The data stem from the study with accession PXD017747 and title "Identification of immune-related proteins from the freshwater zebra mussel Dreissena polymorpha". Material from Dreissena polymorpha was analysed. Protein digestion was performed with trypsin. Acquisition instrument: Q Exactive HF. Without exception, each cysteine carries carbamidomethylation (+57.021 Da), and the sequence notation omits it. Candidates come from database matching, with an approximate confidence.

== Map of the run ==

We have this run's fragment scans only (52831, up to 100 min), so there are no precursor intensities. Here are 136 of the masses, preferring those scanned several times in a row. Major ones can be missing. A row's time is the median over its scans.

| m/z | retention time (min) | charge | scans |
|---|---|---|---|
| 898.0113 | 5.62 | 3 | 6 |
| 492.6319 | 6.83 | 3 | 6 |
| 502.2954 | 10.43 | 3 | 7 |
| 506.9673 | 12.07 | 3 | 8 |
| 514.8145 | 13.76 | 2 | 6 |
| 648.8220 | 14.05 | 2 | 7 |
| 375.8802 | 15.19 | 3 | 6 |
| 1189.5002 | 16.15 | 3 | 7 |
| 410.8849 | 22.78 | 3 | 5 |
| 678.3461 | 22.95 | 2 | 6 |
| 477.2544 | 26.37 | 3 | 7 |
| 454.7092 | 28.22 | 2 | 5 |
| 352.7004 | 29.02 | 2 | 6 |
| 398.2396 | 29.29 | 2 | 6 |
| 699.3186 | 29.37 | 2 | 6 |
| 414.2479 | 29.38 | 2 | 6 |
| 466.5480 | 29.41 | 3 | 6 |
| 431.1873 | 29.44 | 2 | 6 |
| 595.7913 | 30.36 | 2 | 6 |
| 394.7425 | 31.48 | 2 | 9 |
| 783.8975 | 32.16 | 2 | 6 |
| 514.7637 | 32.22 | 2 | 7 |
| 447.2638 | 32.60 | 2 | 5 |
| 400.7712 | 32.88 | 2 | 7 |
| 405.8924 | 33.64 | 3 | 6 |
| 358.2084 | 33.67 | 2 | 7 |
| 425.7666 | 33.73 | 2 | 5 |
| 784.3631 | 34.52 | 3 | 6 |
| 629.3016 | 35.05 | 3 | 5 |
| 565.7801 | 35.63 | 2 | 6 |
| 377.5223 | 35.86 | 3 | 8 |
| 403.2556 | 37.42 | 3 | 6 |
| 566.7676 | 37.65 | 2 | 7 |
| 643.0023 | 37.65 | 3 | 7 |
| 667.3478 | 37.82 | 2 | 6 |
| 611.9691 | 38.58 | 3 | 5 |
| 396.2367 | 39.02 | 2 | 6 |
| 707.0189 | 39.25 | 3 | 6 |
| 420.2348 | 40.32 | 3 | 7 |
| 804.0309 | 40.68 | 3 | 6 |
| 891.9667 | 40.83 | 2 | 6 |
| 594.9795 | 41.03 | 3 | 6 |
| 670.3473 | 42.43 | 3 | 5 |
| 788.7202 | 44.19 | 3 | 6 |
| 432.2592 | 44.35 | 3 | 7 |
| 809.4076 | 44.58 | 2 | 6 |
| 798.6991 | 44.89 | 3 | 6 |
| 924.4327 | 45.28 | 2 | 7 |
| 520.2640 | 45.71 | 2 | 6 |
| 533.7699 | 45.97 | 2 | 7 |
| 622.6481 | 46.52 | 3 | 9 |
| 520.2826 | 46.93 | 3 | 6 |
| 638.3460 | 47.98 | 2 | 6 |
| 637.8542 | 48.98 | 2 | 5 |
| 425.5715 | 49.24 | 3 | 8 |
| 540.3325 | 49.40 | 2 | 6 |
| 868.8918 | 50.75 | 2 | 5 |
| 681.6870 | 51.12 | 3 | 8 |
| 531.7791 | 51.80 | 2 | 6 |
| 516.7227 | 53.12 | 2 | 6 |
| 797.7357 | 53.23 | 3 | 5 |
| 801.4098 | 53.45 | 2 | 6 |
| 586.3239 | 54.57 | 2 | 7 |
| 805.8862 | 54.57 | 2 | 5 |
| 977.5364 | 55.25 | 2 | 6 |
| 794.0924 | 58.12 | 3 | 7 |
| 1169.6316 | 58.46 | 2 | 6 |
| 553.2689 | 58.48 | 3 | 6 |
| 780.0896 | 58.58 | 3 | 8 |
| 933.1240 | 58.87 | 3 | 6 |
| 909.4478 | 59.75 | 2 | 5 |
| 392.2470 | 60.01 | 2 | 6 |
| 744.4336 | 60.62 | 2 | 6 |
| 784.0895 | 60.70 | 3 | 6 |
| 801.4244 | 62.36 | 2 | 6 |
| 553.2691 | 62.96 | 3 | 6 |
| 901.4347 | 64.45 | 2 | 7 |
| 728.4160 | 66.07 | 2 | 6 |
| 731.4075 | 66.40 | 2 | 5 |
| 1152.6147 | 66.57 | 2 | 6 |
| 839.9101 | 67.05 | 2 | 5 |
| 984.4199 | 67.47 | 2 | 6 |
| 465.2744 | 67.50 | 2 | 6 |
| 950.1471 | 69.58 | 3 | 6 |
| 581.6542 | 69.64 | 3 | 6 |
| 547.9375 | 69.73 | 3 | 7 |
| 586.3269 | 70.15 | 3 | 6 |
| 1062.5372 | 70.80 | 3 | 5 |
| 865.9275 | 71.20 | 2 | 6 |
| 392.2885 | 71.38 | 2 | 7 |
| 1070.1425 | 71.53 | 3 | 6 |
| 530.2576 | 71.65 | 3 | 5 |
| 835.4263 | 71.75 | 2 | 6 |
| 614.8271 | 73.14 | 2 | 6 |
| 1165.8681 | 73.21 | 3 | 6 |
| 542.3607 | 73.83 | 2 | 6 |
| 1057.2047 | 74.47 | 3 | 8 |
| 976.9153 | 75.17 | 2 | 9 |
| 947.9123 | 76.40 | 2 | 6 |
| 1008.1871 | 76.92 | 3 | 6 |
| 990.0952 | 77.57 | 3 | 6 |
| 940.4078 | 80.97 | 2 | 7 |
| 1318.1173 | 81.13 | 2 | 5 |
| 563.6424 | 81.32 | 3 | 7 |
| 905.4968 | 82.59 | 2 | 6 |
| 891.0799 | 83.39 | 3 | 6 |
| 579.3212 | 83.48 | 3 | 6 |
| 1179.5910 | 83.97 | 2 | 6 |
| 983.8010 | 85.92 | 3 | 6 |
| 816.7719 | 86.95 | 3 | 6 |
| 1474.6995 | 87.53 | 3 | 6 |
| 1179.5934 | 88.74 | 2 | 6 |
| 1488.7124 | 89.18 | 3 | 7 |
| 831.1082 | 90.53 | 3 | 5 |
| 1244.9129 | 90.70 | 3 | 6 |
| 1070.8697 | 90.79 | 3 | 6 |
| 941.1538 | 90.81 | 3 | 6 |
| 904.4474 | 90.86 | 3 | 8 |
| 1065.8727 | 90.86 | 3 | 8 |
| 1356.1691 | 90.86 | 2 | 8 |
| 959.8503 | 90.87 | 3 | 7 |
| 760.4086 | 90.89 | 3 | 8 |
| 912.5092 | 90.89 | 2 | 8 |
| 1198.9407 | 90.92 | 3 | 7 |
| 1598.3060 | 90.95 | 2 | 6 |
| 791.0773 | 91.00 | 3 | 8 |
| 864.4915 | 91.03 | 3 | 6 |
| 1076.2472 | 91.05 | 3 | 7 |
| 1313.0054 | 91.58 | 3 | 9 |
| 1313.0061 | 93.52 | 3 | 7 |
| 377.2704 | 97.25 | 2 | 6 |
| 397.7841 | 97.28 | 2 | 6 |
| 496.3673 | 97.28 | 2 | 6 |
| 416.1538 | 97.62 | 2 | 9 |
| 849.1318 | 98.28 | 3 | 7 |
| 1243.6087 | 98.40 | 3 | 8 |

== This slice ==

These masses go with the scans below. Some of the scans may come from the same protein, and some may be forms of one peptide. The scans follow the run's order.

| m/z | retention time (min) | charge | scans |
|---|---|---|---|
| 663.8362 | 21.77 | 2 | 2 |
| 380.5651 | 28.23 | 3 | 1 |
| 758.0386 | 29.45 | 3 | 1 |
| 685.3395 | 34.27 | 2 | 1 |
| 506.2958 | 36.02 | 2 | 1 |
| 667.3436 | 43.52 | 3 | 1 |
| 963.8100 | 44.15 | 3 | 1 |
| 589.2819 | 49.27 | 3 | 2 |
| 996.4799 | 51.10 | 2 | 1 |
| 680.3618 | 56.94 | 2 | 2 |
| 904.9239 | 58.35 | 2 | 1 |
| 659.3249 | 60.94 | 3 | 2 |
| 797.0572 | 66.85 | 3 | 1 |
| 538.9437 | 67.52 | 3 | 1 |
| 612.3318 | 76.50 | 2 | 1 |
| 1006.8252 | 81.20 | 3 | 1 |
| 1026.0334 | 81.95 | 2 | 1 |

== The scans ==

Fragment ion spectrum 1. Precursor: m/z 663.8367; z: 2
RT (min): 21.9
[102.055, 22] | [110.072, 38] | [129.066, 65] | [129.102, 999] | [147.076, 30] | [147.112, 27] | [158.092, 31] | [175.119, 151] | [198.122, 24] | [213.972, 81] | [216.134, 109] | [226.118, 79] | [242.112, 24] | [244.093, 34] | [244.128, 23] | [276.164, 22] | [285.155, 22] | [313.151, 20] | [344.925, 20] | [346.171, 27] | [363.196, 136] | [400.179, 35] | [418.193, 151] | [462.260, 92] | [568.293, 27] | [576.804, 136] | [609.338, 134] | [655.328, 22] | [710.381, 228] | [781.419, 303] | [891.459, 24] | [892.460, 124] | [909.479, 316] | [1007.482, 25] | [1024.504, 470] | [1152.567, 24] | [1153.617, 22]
Proposed sequence: SSKDQATFVSTR
Estimated probability: 0.99
Next best: n/a
Peaks accounted for: 147.076 -> a2 | 158.092 -> y1-17 | 175.119 -> y1 | 198.122 -> internal-SK-18 | 216.134 -> internal-SK | 244.093 -> internal-DQ | 244.128 -> internal-KD | 276.164 -> y2 | 285.155 -> b3-18 | 346.171 -> y3-17 | 363.196 -> y3 | 400.179 -> b4-18 | 418.193 -> b4 | 462.260 -> y4 | 568.293 -> y10-17^2 | 576.804 -> y10^2 | 609.338 -> y5 | 655.328 -> precursor-17^2 | 710.381 -> y6 | 781.419 -> y7 | 891.459 -> y8-18 | 892.460 -> y8-17 | 909.479 -> y8 | 1007.482 -> y9-17 | 1024.504 -> y9 | 1152.567 -> b11

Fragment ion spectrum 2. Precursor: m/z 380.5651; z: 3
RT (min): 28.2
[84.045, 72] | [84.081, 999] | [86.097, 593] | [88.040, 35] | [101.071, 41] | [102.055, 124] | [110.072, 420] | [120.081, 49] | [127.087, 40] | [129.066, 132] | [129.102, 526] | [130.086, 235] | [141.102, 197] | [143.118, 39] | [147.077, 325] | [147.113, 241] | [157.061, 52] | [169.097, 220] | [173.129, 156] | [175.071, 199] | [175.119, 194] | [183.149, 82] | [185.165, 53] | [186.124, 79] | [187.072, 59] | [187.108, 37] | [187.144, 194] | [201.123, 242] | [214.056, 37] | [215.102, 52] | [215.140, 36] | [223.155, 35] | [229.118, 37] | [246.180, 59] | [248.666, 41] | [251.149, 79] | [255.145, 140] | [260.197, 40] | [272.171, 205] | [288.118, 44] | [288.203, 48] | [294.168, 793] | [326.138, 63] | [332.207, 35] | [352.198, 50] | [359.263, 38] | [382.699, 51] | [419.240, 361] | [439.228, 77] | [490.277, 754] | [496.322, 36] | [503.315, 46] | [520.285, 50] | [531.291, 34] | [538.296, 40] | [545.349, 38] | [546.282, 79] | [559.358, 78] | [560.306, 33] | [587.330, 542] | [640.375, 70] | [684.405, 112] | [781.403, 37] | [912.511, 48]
Proposed sequence: KVDISTHLVK
Estimated probability: 0.99
Next best: n/a
Peaks accounted for: 84.081 -> Imm-K-17 | 86.097 -> Imm-L/I | 88.040 -> Imm-D | 110.072 -> Imm-H | 129.102 -> y1-18 | 130.086 -> y1-17 | 147.113 -> y1 | 246.180 -> y2 | 248.666 -> y4^2 | 359.263 -> y3 | 382.699 -> b7-17^2 | 496.322 -> y4 | 684.405 -> y6 | 912.511 -> y8

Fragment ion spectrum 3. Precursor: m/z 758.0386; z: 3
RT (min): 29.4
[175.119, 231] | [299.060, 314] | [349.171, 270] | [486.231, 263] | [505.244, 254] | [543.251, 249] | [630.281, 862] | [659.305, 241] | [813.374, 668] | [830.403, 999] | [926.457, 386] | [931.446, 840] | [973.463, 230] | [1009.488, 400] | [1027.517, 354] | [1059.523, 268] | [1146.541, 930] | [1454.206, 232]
Proposed sequence: ASGDEKGPALTVSQTTVSGHSDK
Estimated probability: 0.99
Next best: n/a
Peaks accounted for: 349.171 -> y3 | 486.231 -> y4 | 505.244 -> b11-18^2 | 543.251 -> y5 | 630.281 -> y6 | 813.374 -> b9 | 830.403 -> y8 | 926.457 -> b10 | 931.446 -> y9 | 1009.488 -> b11-18 | 1027.517 -> b11 | 1146.541 -> y11

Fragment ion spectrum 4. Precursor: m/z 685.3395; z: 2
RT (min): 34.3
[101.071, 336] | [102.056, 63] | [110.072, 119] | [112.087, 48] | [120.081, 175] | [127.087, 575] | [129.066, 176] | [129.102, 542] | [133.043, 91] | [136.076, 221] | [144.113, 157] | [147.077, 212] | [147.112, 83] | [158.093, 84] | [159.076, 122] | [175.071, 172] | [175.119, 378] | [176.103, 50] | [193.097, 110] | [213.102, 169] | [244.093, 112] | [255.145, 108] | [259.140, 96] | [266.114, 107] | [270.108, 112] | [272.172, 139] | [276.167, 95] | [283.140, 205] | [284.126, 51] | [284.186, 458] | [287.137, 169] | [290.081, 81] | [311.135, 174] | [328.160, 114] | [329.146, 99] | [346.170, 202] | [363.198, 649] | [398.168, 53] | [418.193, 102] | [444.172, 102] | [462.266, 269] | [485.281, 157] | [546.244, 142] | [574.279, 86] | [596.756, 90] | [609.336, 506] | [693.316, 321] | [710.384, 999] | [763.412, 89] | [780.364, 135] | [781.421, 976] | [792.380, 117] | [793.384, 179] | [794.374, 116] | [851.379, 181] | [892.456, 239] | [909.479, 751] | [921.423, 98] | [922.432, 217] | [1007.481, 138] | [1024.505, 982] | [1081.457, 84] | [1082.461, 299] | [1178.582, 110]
Compared with scan 1, this peptide measures about 43.01 Da heavier. Recurring here: that scan's y2, y3, y4, y5, y6, y7, y8 and y9.
Proposed sequence: SSK[Carbamyl]DQATFVSTR
Estimated probability: 0.90
Next best: n/a
Peaks accounted for: 101.071 -> Imm-Q | 112.087 -> Imm-R-17 | 120.081 -> Imm-F | 147.077 -> a2 | 158.093 -> y1-17 | 175.071 -> b2 | 175.119 -> y1 | 244.093 -> internal-DQ | 259.140 -> y2-17 | 276.167 -> y2 | 287.137 -> internal-K[Carbamyl]D | 328.160 -> b3-18 | 329.146 -> b3-17 | 346.170 -> b3 | 363.198 -> y3 | 444.172 -> b4-17 | 462.266 -> y4 | 609.336 -> y5 | 710.384 -> y6 | 763.412 -> y7-18 | 781.421 -> y7 | 892.456 -> y8-17 | 909.479 -> y8 | 1007.481 -> b9 | 1024.505 -> y9 | 1178.582 -> y10-17

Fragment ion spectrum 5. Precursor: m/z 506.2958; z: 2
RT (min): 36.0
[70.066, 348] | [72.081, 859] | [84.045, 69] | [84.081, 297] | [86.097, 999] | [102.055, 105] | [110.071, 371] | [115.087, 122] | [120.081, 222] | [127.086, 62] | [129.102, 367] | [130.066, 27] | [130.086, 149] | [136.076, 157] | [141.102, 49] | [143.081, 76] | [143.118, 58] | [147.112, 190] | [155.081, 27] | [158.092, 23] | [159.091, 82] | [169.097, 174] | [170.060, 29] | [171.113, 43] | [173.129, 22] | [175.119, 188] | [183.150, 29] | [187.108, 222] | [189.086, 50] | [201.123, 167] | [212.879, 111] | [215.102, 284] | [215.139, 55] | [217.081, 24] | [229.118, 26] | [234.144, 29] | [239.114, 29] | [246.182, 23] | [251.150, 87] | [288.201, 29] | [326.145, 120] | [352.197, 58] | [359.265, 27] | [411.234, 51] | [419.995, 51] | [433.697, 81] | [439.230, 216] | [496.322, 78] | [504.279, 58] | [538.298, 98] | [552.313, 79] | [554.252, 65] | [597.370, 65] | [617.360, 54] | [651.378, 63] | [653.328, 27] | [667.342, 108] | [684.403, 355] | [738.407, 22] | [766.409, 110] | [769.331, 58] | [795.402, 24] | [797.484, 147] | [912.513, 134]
Against scan 2, this peptide measures about 128.10 Da lighter. The peaks in common include scan 2's y1, y2, y3, y4, y6 and y8.
Proposed sequence: VDISTHLVK
Estimated probability: 0.99
Next best: n/a
Peaks accounted for: 72.081 -> Imm-V | 84.081 -> Imm-K-17 | 86.097 -> Imm-L/I | 110.071 -> Imm-H | 129.102 -> y1-18 | 130.086 -> y1-17 | 147.112 -> y1 | 173.129 -> internal-IS-28 | 187.108 -> a2 | 189.086 -> internal-ST | 201.123 -> internal-IS | 215.102 -> b2 | 229.118 -> internal-DI | 239.114 -> internal-TH | 246.182 -> y2 | 251.150 -> internal-HL | 326.145 -> internal-STH | 352.197 -> internal-THL | 359.265 -> y3 | 439.230 -> internal-ISTH | 496.322 -> y4 | 597.370 -> y5 | 653.328 -> b6 | 684.403 -> y6 | 766.409 -> b7 | 797.484 -> y7 | 912.513 -> y8

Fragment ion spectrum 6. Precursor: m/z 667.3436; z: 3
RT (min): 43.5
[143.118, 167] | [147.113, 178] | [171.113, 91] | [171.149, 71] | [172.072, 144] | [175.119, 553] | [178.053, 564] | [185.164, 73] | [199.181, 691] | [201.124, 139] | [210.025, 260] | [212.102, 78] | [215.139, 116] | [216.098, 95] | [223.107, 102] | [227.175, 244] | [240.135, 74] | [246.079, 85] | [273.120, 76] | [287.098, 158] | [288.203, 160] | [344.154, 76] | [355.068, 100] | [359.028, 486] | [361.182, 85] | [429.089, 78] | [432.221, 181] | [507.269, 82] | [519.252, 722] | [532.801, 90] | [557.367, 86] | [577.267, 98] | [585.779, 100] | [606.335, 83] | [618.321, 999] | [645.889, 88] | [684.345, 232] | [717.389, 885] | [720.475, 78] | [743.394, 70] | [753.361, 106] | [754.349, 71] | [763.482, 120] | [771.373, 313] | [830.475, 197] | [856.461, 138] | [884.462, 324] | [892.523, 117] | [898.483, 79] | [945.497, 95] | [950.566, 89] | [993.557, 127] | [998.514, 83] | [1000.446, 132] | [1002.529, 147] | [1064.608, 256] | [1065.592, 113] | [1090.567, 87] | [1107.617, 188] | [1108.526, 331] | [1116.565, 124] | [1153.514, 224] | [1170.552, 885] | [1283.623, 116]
Proposed sequence: AVNRQDSINGDIVVSAADR
Estimated probability: 0.99
Next best: n/a
Peaks accounted for: 143.118 -> a2 | 171.113 -> b2 | 172.072 -> internal-NG | 175.119 -> y1 | 201.124 -> internal-SI | 273.120 -> y2-17 | 287.098 -> internal-NGD | 344.154 -> y3-17 | 361.182 -> y3 | 432.221 -> y4 | 519.252 -> y5 | 577.267 -> b11-17^2 | 585.779 -> b11^2 | 618.321 -> y6 | 684.345 -> b6 | 717.389 -> y7 | 753.361 -> b7-18 | 754.349 -> b7-17 | 771.373 -> b7 | 830.475 -> y8 | 856.461 -> a8 | 884.462 -> b8 | 945.497 -> y9 | 998.514 -> b9 | 1002.529 -> y10 | 1116.565 -> y11 | 1153.514 -> b11-17 | 1170.552 -> b11 | 1283.623 -> b12

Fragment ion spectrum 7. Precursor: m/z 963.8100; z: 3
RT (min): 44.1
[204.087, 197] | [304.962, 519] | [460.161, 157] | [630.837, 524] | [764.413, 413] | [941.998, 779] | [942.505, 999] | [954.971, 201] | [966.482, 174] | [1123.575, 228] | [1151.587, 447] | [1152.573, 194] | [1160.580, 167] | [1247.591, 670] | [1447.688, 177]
Relative to scan 3, the neutral mass is about 617.31 Da heavier. Shifted by that mass: scan 3's y3 to 966.482 (y7 here), y5 to 1160.580 (y9 here), y6 to 1247.591 (y10 here), y8 to 1447.688 (y12 here).
Proposed sequence: ASGDEKGPALTVSQTTVSGHSDKQFWR
Estimated probability: 0.90
Next best: n/a
Peaks accounted for: 460.161 -> b5 | 764.413 -> y5 | 966.482 -> y7 | 1151.587 -> y21^2 | 1160.580 -> y9 | 1247.591 -> y10 | 1447.688 -> y12

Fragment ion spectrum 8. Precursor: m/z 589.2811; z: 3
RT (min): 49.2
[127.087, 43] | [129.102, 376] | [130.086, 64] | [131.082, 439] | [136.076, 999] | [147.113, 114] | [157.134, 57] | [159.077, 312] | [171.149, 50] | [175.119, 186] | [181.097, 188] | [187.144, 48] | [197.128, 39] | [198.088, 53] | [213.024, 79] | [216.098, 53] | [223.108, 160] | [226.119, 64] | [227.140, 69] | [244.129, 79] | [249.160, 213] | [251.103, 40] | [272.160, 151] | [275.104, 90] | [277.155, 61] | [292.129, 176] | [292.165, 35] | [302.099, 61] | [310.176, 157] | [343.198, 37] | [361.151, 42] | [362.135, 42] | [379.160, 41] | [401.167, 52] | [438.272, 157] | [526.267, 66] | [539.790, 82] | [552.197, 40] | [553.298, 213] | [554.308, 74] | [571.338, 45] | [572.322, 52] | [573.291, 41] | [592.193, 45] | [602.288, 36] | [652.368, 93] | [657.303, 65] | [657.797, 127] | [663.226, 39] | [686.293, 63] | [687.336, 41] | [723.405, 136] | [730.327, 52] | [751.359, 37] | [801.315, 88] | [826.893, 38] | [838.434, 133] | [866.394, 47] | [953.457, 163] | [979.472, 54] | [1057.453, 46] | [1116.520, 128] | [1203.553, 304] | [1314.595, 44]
Proposed sequence: SALYQSYDDAVDKYK
Estimated probability: 0.99
Next best: n/a
Peaks accounted for: 129.102 -> y1-18 | 130.086 -> y1-17 | 131.082 -> a2 | 136.076 -> Imm-Y | 147.113 -> y1 | 159.077 -> b2 | 198.088 -> internal-QS-18 | 216.098 -> internal-QS | 223.108 -> internal-SY-28 | 244.129 -> internal-DK | 251.103 -> internal-SY | 272.160 -> b3 | 277.155 -> y4^2 | 292.129 -> internal-YQ | 292.165 -> y2-18 | 302.099 -> internal-DDA | 310.176 -> y2 | 343.198 -> internal-VDK | 361.151 -> internal-YQS-18 | 379.160 -> internal-YQS | 401.167 -> internal-DDAV | 438.272 -> y3 | 553.298 -> y4 | 652.368 -> y5 | 657.303 -> y11-18^2 | 657.797 -> y11-17^2 | 723.405 -> y6 | 838.434 -> y7 | 953.457 -> y8 | 1116.520 -> y9 | 1203.553 -> y10 | 1314.595 -> y11-17

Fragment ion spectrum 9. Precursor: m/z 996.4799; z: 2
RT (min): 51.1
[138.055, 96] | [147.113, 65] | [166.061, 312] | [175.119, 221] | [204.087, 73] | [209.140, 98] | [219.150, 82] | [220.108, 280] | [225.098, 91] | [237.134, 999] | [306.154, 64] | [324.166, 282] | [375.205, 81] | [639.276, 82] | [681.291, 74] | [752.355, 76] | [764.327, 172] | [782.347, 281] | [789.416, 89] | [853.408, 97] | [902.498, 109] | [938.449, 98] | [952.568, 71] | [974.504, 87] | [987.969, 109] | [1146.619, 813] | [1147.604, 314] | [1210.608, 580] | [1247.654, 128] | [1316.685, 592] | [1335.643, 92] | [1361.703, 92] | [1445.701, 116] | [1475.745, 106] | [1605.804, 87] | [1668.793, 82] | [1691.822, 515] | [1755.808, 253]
Proposed sequence: VHSENNTPFLTITSM[Oxidation]ER
Estimated probability: 0.99
Next best: n/a
Peaks accounted for: 175.119 -> y1 | 209.140 -> a2 | 225.098 -> internal-HS | 237.134 -> b2 | 306.154 -> b3-18 | 324.166 -> b3 | 639.276 -> y5 | 681.291 -> b6 | 752.355 -> y6 | 764.327 -> b7-18 | 782.347 -> b7 | 853.408 -> y7 | 902.498 -> y8-64 | 938.449 -> y16-17^2 | 987.969 -> precursor-17^2 | 1146.619 -> y10-64 | 1210.608 -> y10 | 1247.654 -> y11-64 | 1335.643 -> b12-18 | 1361.703 -> y12-64 | 1475.745 -> y13-64 | 1668.793 -> y14 | 1691.822 -> y15-64 | 1755.808 -> y15

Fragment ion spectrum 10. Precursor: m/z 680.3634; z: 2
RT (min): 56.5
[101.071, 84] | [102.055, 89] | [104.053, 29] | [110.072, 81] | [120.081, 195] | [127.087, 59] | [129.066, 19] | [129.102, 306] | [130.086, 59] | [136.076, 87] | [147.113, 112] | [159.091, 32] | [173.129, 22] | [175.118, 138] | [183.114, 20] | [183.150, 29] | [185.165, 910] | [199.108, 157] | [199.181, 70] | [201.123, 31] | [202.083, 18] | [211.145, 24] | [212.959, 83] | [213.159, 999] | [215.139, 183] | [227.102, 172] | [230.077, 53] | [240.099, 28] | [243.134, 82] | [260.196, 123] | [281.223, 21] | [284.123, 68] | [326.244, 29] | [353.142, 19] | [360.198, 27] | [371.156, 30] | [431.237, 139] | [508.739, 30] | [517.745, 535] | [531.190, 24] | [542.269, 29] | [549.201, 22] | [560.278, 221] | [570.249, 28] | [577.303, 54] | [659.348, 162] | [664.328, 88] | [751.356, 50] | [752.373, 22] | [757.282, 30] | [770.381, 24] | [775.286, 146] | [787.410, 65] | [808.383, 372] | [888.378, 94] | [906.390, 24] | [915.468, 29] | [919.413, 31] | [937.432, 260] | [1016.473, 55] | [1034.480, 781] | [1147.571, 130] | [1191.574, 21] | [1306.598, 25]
Proposed sequence: VILPEGSSGMELK
Estimated probability: 0.99
Next best: n/a
Peaks accounted for: 102.055 -> Imm-E | 104.053 -> Imm-M | 129.102 -> y1-18 | 130.086 -> y1-17 | 147.113 -> y1 | 183.150 -> internal-LP-28 | 185.165 -> a2 | 199.108 -> internal-PE-28 | 211.145 -> internal-LP | 213.159 -> b2 | 215.139 -> internal-EL-28 | 227.102 -> internal-PE | 243.134 -> internal-EL | 260.196 -> y2 | 284.123 -> internal-PEG | 326.244 -> b3 | 371.156 -> internal-PEGS | 508.739 -> y10-18^2 | 517.745 -> y10^2 | 560.278 -> y5-17 | 577.303 -> y5 | 664.328 -> y6 | 751.356 -> y7 | 808.383 -> y8 | 919.413 -> y9-18 | 937.432 -> y9 | 1016.473 -> y10-18 | 1034.480 -> y10 | 1147.571 -> y11

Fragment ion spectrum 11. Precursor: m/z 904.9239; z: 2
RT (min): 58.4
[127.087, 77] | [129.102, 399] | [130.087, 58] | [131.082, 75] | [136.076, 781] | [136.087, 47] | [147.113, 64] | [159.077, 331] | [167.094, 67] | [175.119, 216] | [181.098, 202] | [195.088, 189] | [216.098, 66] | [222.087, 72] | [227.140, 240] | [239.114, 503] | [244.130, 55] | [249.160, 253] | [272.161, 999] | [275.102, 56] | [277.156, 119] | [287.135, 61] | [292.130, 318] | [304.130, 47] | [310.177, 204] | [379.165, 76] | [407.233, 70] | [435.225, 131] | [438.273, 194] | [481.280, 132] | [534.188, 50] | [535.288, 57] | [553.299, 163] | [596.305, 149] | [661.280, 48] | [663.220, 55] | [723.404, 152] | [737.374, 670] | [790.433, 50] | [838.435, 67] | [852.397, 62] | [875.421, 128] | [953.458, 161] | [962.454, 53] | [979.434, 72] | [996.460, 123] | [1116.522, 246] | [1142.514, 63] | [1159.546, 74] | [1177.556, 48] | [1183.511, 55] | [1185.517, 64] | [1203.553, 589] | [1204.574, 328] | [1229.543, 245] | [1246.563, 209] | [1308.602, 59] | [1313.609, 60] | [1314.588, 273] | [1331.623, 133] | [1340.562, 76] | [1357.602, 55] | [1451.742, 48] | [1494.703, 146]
Proposed sequence: unassigned

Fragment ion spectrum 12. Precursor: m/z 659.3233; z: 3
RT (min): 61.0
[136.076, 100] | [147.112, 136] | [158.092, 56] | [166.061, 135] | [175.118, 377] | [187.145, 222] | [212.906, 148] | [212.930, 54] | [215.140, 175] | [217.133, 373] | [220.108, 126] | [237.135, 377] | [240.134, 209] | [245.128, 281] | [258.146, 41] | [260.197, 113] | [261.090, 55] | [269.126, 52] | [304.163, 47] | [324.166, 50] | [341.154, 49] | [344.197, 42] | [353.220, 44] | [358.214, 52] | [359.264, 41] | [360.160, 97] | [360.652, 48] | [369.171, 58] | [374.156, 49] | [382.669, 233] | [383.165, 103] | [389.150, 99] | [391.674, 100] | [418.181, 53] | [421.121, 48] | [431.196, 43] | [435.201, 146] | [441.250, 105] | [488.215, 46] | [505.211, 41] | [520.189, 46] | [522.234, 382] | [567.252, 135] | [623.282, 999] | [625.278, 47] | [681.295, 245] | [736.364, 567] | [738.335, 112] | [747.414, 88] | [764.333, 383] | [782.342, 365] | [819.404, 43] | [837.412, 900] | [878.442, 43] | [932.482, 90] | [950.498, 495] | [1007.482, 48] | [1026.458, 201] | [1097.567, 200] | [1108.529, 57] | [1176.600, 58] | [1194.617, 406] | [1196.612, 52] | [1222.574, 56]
Relative to scan 9, this peptide measures about 16.00 Da lighter. The peaks in common include that scan's b2, b3, b6, b7 and y1. Shifted by that mass: scan 9's y5 to 623.282, y6 to 736.364, y7 to 837.412, y10 to 1194.617.
Proposed sequence: VHSENNTPFLTITSMER
Estimated probability: 0.99
Next best: n/a
Peaks accounted for: 158.092 -> y1-17 | 175.118 -> y1 | 187.145 -> internal-LT-28 | 215.140 -> internal-LT | 217.133 -> internal-PF-28 | 237.135 -> b2 | 245.128 -> internal-PF | 261.090 -> internal-ME | 304.163 -> y2 | 324.166 -> b3 | 341.154 -> b6^2 | 358.214 -> internal-PFL | 382.669 -> b7-18^2 | 383.165 -> b7-17^2 | 391.674 -> b7^2 | 431.196 -> b8-18^2 | 435.201 -> y3 | 505.211 -> y4-17 | 522.234 -> y4 | 567.252 -> b5 | 623.282 -> y5 | 681.295 -> b6 | 736.364 -> y6 | 764.333 -> b7-18 | 782.342 -> b7 | 819.404 -> y7-18 | 837.412 -> y7 | 932.482 -> y8-18 | 950.498 -> y8 | 1026.458 -> b9 | 1097.567 -> y9 | 1176.600 -> y10-18 | 1194.617 -> y10 | 1222.574 -> b11-18

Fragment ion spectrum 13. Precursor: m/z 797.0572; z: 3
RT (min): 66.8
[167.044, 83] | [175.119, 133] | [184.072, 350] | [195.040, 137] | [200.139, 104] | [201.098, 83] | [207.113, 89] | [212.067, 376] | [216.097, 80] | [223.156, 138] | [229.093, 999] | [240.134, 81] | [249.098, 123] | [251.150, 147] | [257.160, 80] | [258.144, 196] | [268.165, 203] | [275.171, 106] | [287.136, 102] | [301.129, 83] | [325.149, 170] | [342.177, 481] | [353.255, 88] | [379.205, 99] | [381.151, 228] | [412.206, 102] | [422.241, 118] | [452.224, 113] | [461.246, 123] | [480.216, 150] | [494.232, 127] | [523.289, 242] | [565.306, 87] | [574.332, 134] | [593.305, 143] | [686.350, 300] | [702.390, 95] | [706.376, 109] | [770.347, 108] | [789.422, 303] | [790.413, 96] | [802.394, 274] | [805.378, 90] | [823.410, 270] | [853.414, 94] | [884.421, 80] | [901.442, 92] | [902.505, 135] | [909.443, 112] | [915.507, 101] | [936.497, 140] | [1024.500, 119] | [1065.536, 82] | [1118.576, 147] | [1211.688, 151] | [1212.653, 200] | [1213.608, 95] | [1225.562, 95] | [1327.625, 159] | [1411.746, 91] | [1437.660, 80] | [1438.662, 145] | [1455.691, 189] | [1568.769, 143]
Proposed sequence: NNLVDQHIQDFELHYTFQK
Estimated probability: 0.99
Next best: n/a
Peaks accounted for: 201.098 -> a2 | 212.067 -> b2-17 | 223.156 -> internal-HI-28 | 229.093 -> b2 | 251.150 -> internal-HI | 257.160 -> y2-18 | 258.144 -> y2-17 | 275.171 -> y2 | 301.129 -> internal-HY | 325.149 -> b3-17 | 342.177 -> b3 | 381.151 -> internal-DQH | 412.206 -> y6^2 | 422.241 -> y3 | 494.232 -> internal-DQHI | 523.289 -> y4 | 686.350 -> y5 | 823.410 -> y6 | 853.414 -> y13^2 | 936.497 -> y7 | 1024.500 -> y16^2 | 1065.536 -> y8 | 1327.625 -> y10 | 1437.660 -> y11-18 | 1438.662 -> y11-17 | 1455.691 -> y11 | 1568.769 -> y12

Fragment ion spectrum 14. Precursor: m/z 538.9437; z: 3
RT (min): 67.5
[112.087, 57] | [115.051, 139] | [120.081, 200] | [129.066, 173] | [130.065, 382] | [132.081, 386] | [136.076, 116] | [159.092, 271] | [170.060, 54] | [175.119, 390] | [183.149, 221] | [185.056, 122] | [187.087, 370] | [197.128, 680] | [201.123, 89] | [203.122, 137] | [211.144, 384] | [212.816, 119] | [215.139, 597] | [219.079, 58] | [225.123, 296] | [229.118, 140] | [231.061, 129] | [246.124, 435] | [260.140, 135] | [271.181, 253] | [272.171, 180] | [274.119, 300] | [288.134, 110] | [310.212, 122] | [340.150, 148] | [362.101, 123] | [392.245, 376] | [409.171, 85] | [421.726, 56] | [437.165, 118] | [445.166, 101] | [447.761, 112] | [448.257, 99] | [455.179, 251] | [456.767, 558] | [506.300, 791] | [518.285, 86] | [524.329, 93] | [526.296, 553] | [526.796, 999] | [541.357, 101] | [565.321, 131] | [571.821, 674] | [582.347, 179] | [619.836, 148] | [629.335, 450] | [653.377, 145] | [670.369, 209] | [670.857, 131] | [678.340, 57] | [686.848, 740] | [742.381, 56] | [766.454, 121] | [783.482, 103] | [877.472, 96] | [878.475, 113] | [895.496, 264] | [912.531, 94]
Proposed sequence: ELDDMVELELRPR
Estimated probability: 0.99
Next best: n/a
Peaks accounted for: 112.087 -> Imm-R-17 | 175.119 -> y1 | 201.123 -> internal-LD-28 | 215.139 -> a2 | 225.123 -> b2-18 | 229.118 -> internal-LD | 231.061 -> internal-DD | 271.181 -> y4^2 | 272.171 -> y2 | 340.150 -> b3-18 | 362.101 -> internal-DDM | 392.245 -> y6^2 | 447.761 -> y7-18^2 | 448.257 -> y7-17^2 | 455.179 -> b4-18 | 456.767 -> y7^2 | 506.300 -> y8^2 | 524.329 -> y4-17 | 541.357 -> y4 | 571.821 -> y9^2 | 629.335 -> y10^2 | 653.377 -> y5-17 | 678.340 -> y11-17^2 | 686.848 -> y11^2 | 766.454 -> y6-17 | 783.482 -> y6 | 895.496 -> y7-17 | 912.531 -> y7

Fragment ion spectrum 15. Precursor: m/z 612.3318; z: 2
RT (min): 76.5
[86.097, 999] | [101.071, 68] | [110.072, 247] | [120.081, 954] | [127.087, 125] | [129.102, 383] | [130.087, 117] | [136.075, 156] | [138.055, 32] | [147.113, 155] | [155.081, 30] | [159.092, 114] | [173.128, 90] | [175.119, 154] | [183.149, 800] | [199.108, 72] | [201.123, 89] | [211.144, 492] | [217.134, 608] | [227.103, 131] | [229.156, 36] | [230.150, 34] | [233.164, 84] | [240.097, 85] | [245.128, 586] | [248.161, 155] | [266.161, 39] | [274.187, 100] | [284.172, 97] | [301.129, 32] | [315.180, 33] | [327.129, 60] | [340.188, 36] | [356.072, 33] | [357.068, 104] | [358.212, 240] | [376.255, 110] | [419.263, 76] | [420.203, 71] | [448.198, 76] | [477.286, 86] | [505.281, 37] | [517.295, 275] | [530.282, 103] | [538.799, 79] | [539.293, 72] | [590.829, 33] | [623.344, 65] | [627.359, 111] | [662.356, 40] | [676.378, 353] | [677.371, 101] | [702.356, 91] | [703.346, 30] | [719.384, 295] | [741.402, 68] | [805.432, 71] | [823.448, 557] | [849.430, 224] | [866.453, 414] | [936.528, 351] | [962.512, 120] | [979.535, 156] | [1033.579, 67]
Proposed sequence: FPLFGGWK[Carbamyl]TK
Estimated probability: 0.85
Next best: n/a
Peaks accounted for: 86.097 -> Imm-L/I | 120.081 -> Imm-F | 129.102 -> y1-18 | 130.087 -> y1-17 | 147.113 -> y1 | 159.092 -> Imm-W | 183.149 -> internal-PL-28 | 211.144 -> internal-PL | 217.134 -> a2 | 230.150 -> y2-18 | 245.128 -> b2 | 248.161 -> y2 | 301.129 -> internal-GGW | 358.212 -> b3 | 419.263 -> y3 | 448.198 -> internal-FGGW | 477.286 -> a4 | 505.281 -> b4 | 538.799 -> y9^2 | 662.356 -> y5 | 702.356 -> y6-17 | 719.384 -> y6 | 849.430 -> y7-17 | 866.453 -> y7 | 962.512 -> y8-17 | 979.535 -> y8

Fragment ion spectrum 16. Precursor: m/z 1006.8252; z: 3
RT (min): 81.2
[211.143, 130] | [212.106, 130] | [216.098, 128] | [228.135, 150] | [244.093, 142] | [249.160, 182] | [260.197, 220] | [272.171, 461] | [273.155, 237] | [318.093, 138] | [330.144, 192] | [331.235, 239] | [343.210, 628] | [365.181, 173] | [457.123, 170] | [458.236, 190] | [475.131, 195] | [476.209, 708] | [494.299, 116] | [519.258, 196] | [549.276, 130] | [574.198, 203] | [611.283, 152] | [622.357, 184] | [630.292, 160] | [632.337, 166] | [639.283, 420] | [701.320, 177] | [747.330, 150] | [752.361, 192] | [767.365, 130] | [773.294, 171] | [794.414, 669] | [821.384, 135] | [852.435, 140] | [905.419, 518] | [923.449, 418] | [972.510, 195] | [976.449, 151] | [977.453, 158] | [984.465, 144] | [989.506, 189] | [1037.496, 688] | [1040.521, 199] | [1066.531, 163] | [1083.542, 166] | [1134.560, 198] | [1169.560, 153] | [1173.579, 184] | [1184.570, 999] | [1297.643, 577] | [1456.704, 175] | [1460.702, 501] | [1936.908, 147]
Proposed sequence: TK[Carbamyl]YTIGYNVPSYQYLFNEGDQYALK
Estimated probability: 0.90
Next best: n/a
Peaks accounted for: 216.098 -> internal-NE-28 | 244.093 -> internal-NE | 260.197 -> y2 | 273.155 -> b2 | 331.235 -> y3 | 494.299 -> y4 | 519.258 -> y9^2 | 622.357 -> y5 | 632.337 -> b5-18 | 639.283 -> internal-PSYQY | 752.361 -> internal-PSYQYL | 794.414 -> y7 | 852.435 -> b7-18 | 905.419 -> y8-18 | 923.449 -> y8 | 984.465 -> b8 | 1037.496 -> y9 | 1066.531 -> b9-17 | 1083.542 -> b9 | 1184.570 -> y10 | 1297.643 -> y11 | 1460.702 -> y12

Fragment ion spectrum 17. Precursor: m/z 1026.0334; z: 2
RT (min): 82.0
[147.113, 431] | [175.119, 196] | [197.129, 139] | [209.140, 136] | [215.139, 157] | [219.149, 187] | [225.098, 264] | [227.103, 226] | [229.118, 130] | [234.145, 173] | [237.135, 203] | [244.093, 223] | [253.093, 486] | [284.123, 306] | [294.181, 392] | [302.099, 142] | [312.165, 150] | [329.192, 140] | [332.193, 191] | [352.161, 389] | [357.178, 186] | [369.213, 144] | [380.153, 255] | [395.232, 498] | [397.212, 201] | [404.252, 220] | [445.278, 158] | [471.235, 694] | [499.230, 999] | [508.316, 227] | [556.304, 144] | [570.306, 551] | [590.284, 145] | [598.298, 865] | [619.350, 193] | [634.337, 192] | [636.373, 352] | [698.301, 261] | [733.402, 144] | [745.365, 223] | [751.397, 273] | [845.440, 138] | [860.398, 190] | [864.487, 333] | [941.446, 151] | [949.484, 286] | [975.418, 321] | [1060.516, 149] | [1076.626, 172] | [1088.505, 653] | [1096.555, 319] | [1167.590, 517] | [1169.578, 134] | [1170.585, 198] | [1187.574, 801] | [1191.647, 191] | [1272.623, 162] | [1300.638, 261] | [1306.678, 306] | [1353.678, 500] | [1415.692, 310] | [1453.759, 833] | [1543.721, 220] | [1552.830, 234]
Proposed sequence: FVDHVFDDLVIDQITFK
Estimated probability: 0.99
Next best: n/a
Peaks accounted for: 147.113 -> y1 | 197.129 -> internal-IT-18 | 209.140 -> internal-HV-28 | 215.139 -> internal-IT | 219.149 -> a2 | 225.098 -> internal-DH-28 | 229.118 -> internal-DL | 237.135 -> internal-HV | 244.093 -> internal-DQ | 253.093 -> internal-DH | 294.181 -> y2 | 352.161 -> internal-VDH | 357.178 -> internal-IDQ | 395.232 -> y3 | 471.235 -> a4 | 499.230 -> b4 | 508.316 -> y4 | 570.306 -> a5 | 598.298 -> b5 | 619.350 -> y5-17 | 636.373 -> y5 | 733.402 -> y6-18 | 745.365 -> b6 | 751.397 -> y6 | 845.440 -> y14^2 | 860.398 -> b7 | 864.487 -> y7 | 975.418 -> b8 | 1060.516 -> a9 | 1076.626 -> y9 | 1088.505 -> b9 | 1169.578 -> b10-18 | 1187.574 -> b10 | 1191.647 -> y10 | 1300.638 -> b11 | 1306.678 -> y11 | 1415.692 -> b12 | 1453.759 -> y12 | 1543.721 -> b13 | 1552.830 -> y13

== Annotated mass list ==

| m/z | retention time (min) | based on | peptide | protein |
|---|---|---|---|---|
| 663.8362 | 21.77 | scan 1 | SSKDQATFVSTR | Dolichyl-diphosphooligosaccharide--protein glycosyltransferase subunit 1 (A0A9D4MRV9) |
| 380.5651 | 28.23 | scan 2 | KVDISTHLVK | Dolichyl-diphosphooligosaccharide--protein glycosyltransferase subunit 1 (A0A9D4MRV9) |
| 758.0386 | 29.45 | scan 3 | ASGDEKGPALTVSQTTVSGHSDK | Dolichyl-diphosphooligosaccharide--protein glycosyltransferase subunit 1 (A0A9D4MRV9) |
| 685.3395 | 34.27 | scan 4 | SSK[Carbamyl]DQATFVSTR | Dolichyl-diphosphooligosaccharide--protein glycosyltransferase subunit 1 (A0A9D4MRV9) |
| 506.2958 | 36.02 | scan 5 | VDISTHLVK | Dolichyl-diphosphooligosaccharide--protein glycosyltransferase subunit 1 (A0A9D4MRV9) |
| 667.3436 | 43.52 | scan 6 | AVNRQDSINGDIVVSAADR | Dolichyl-diphosphooligosaccharide--protein glycosyltransferase subunit 1 (A0A9D4MRV9) |
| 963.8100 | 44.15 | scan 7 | ASGDEKGPALTVSQTTVSGHSDKQFWR | Dolichyl-diphosphooligosaccharide--protein glycosyltransferase subunit 1 (A0A9D4MRV9) |
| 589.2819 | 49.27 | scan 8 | SALYQSYDDAVDKYK | Dolichyl-diphosphooligosaccharide--protein glycosyltransferase subunit 1 (A0A9D4MRV9) |
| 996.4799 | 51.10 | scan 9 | VHSENNTPFLTITSM[Oxidation]ER | Dolichyl-diphosphooligosaccharide--protein glycosyltransferase subunit 1 (A0A9D4MRV9) |
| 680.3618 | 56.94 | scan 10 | VILPEGSSGMELK | Dolichyl-diphosphooligosaccharide--protein glycosyltransferase subunit 1 (A0A9D4MRV9) |
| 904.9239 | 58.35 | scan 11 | unknown | - |
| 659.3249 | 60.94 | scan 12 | VHSENNTPFLTITSMER | Dolichyl-diphosphooligosaccharide--protein glycosyltransferase subunit 1 (A0A9D4MRV9) |
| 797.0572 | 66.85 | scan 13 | NNLVDQHIQDFELHYTFQK | Dolichyl-diphosphooligosaccharide--protein glycosyltransferase subunit 1 (A0A9D4MRV9) |
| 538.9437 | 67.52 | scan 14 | ELDDMVELELRPR | Dolichyl-diphosphooligosaccharide--protein glycosyltransferase subunit 1 (A0A9D4MRV9) |
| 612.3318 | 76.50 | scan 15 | FPLFGGWK[Carbamyl]TK | Dolichyl-diphosphooligosaccharide--protein glycosyltransferase subunit 1 (A0A9D4MRV9) |
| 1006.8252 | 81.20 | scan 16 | TK[Carbamyl]YTIGYNVPSYQYLFNEGDQYALK | Dolichyl-diphosphooligosaccharide--protein glycosyltransferase subunit 1 (A0A9D4MRV9) |
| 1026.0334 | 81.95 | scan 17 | FVDHVFDDLVIDQITFK | Dolichyl-diphosphooligosaccharide--protein glycosyltransferase subunit 1 (A0A9D4MRV9) |

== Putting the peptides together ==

- Scans 1, 2, 3, 4, 5, 6, 7, 8, 9, 10, 12, 13, 14, 15, 16 and 17: 14 peptides of Dolichyl-diphosphooligosaccharide--protein glycosyltransferase subunit 1 (DPMN_005286, A0A9D4MRV9). These scans cover residues 20-48, 87-113, 215-231, 305-350, 353-382, 412-430 and 488-514 of its 606 residues.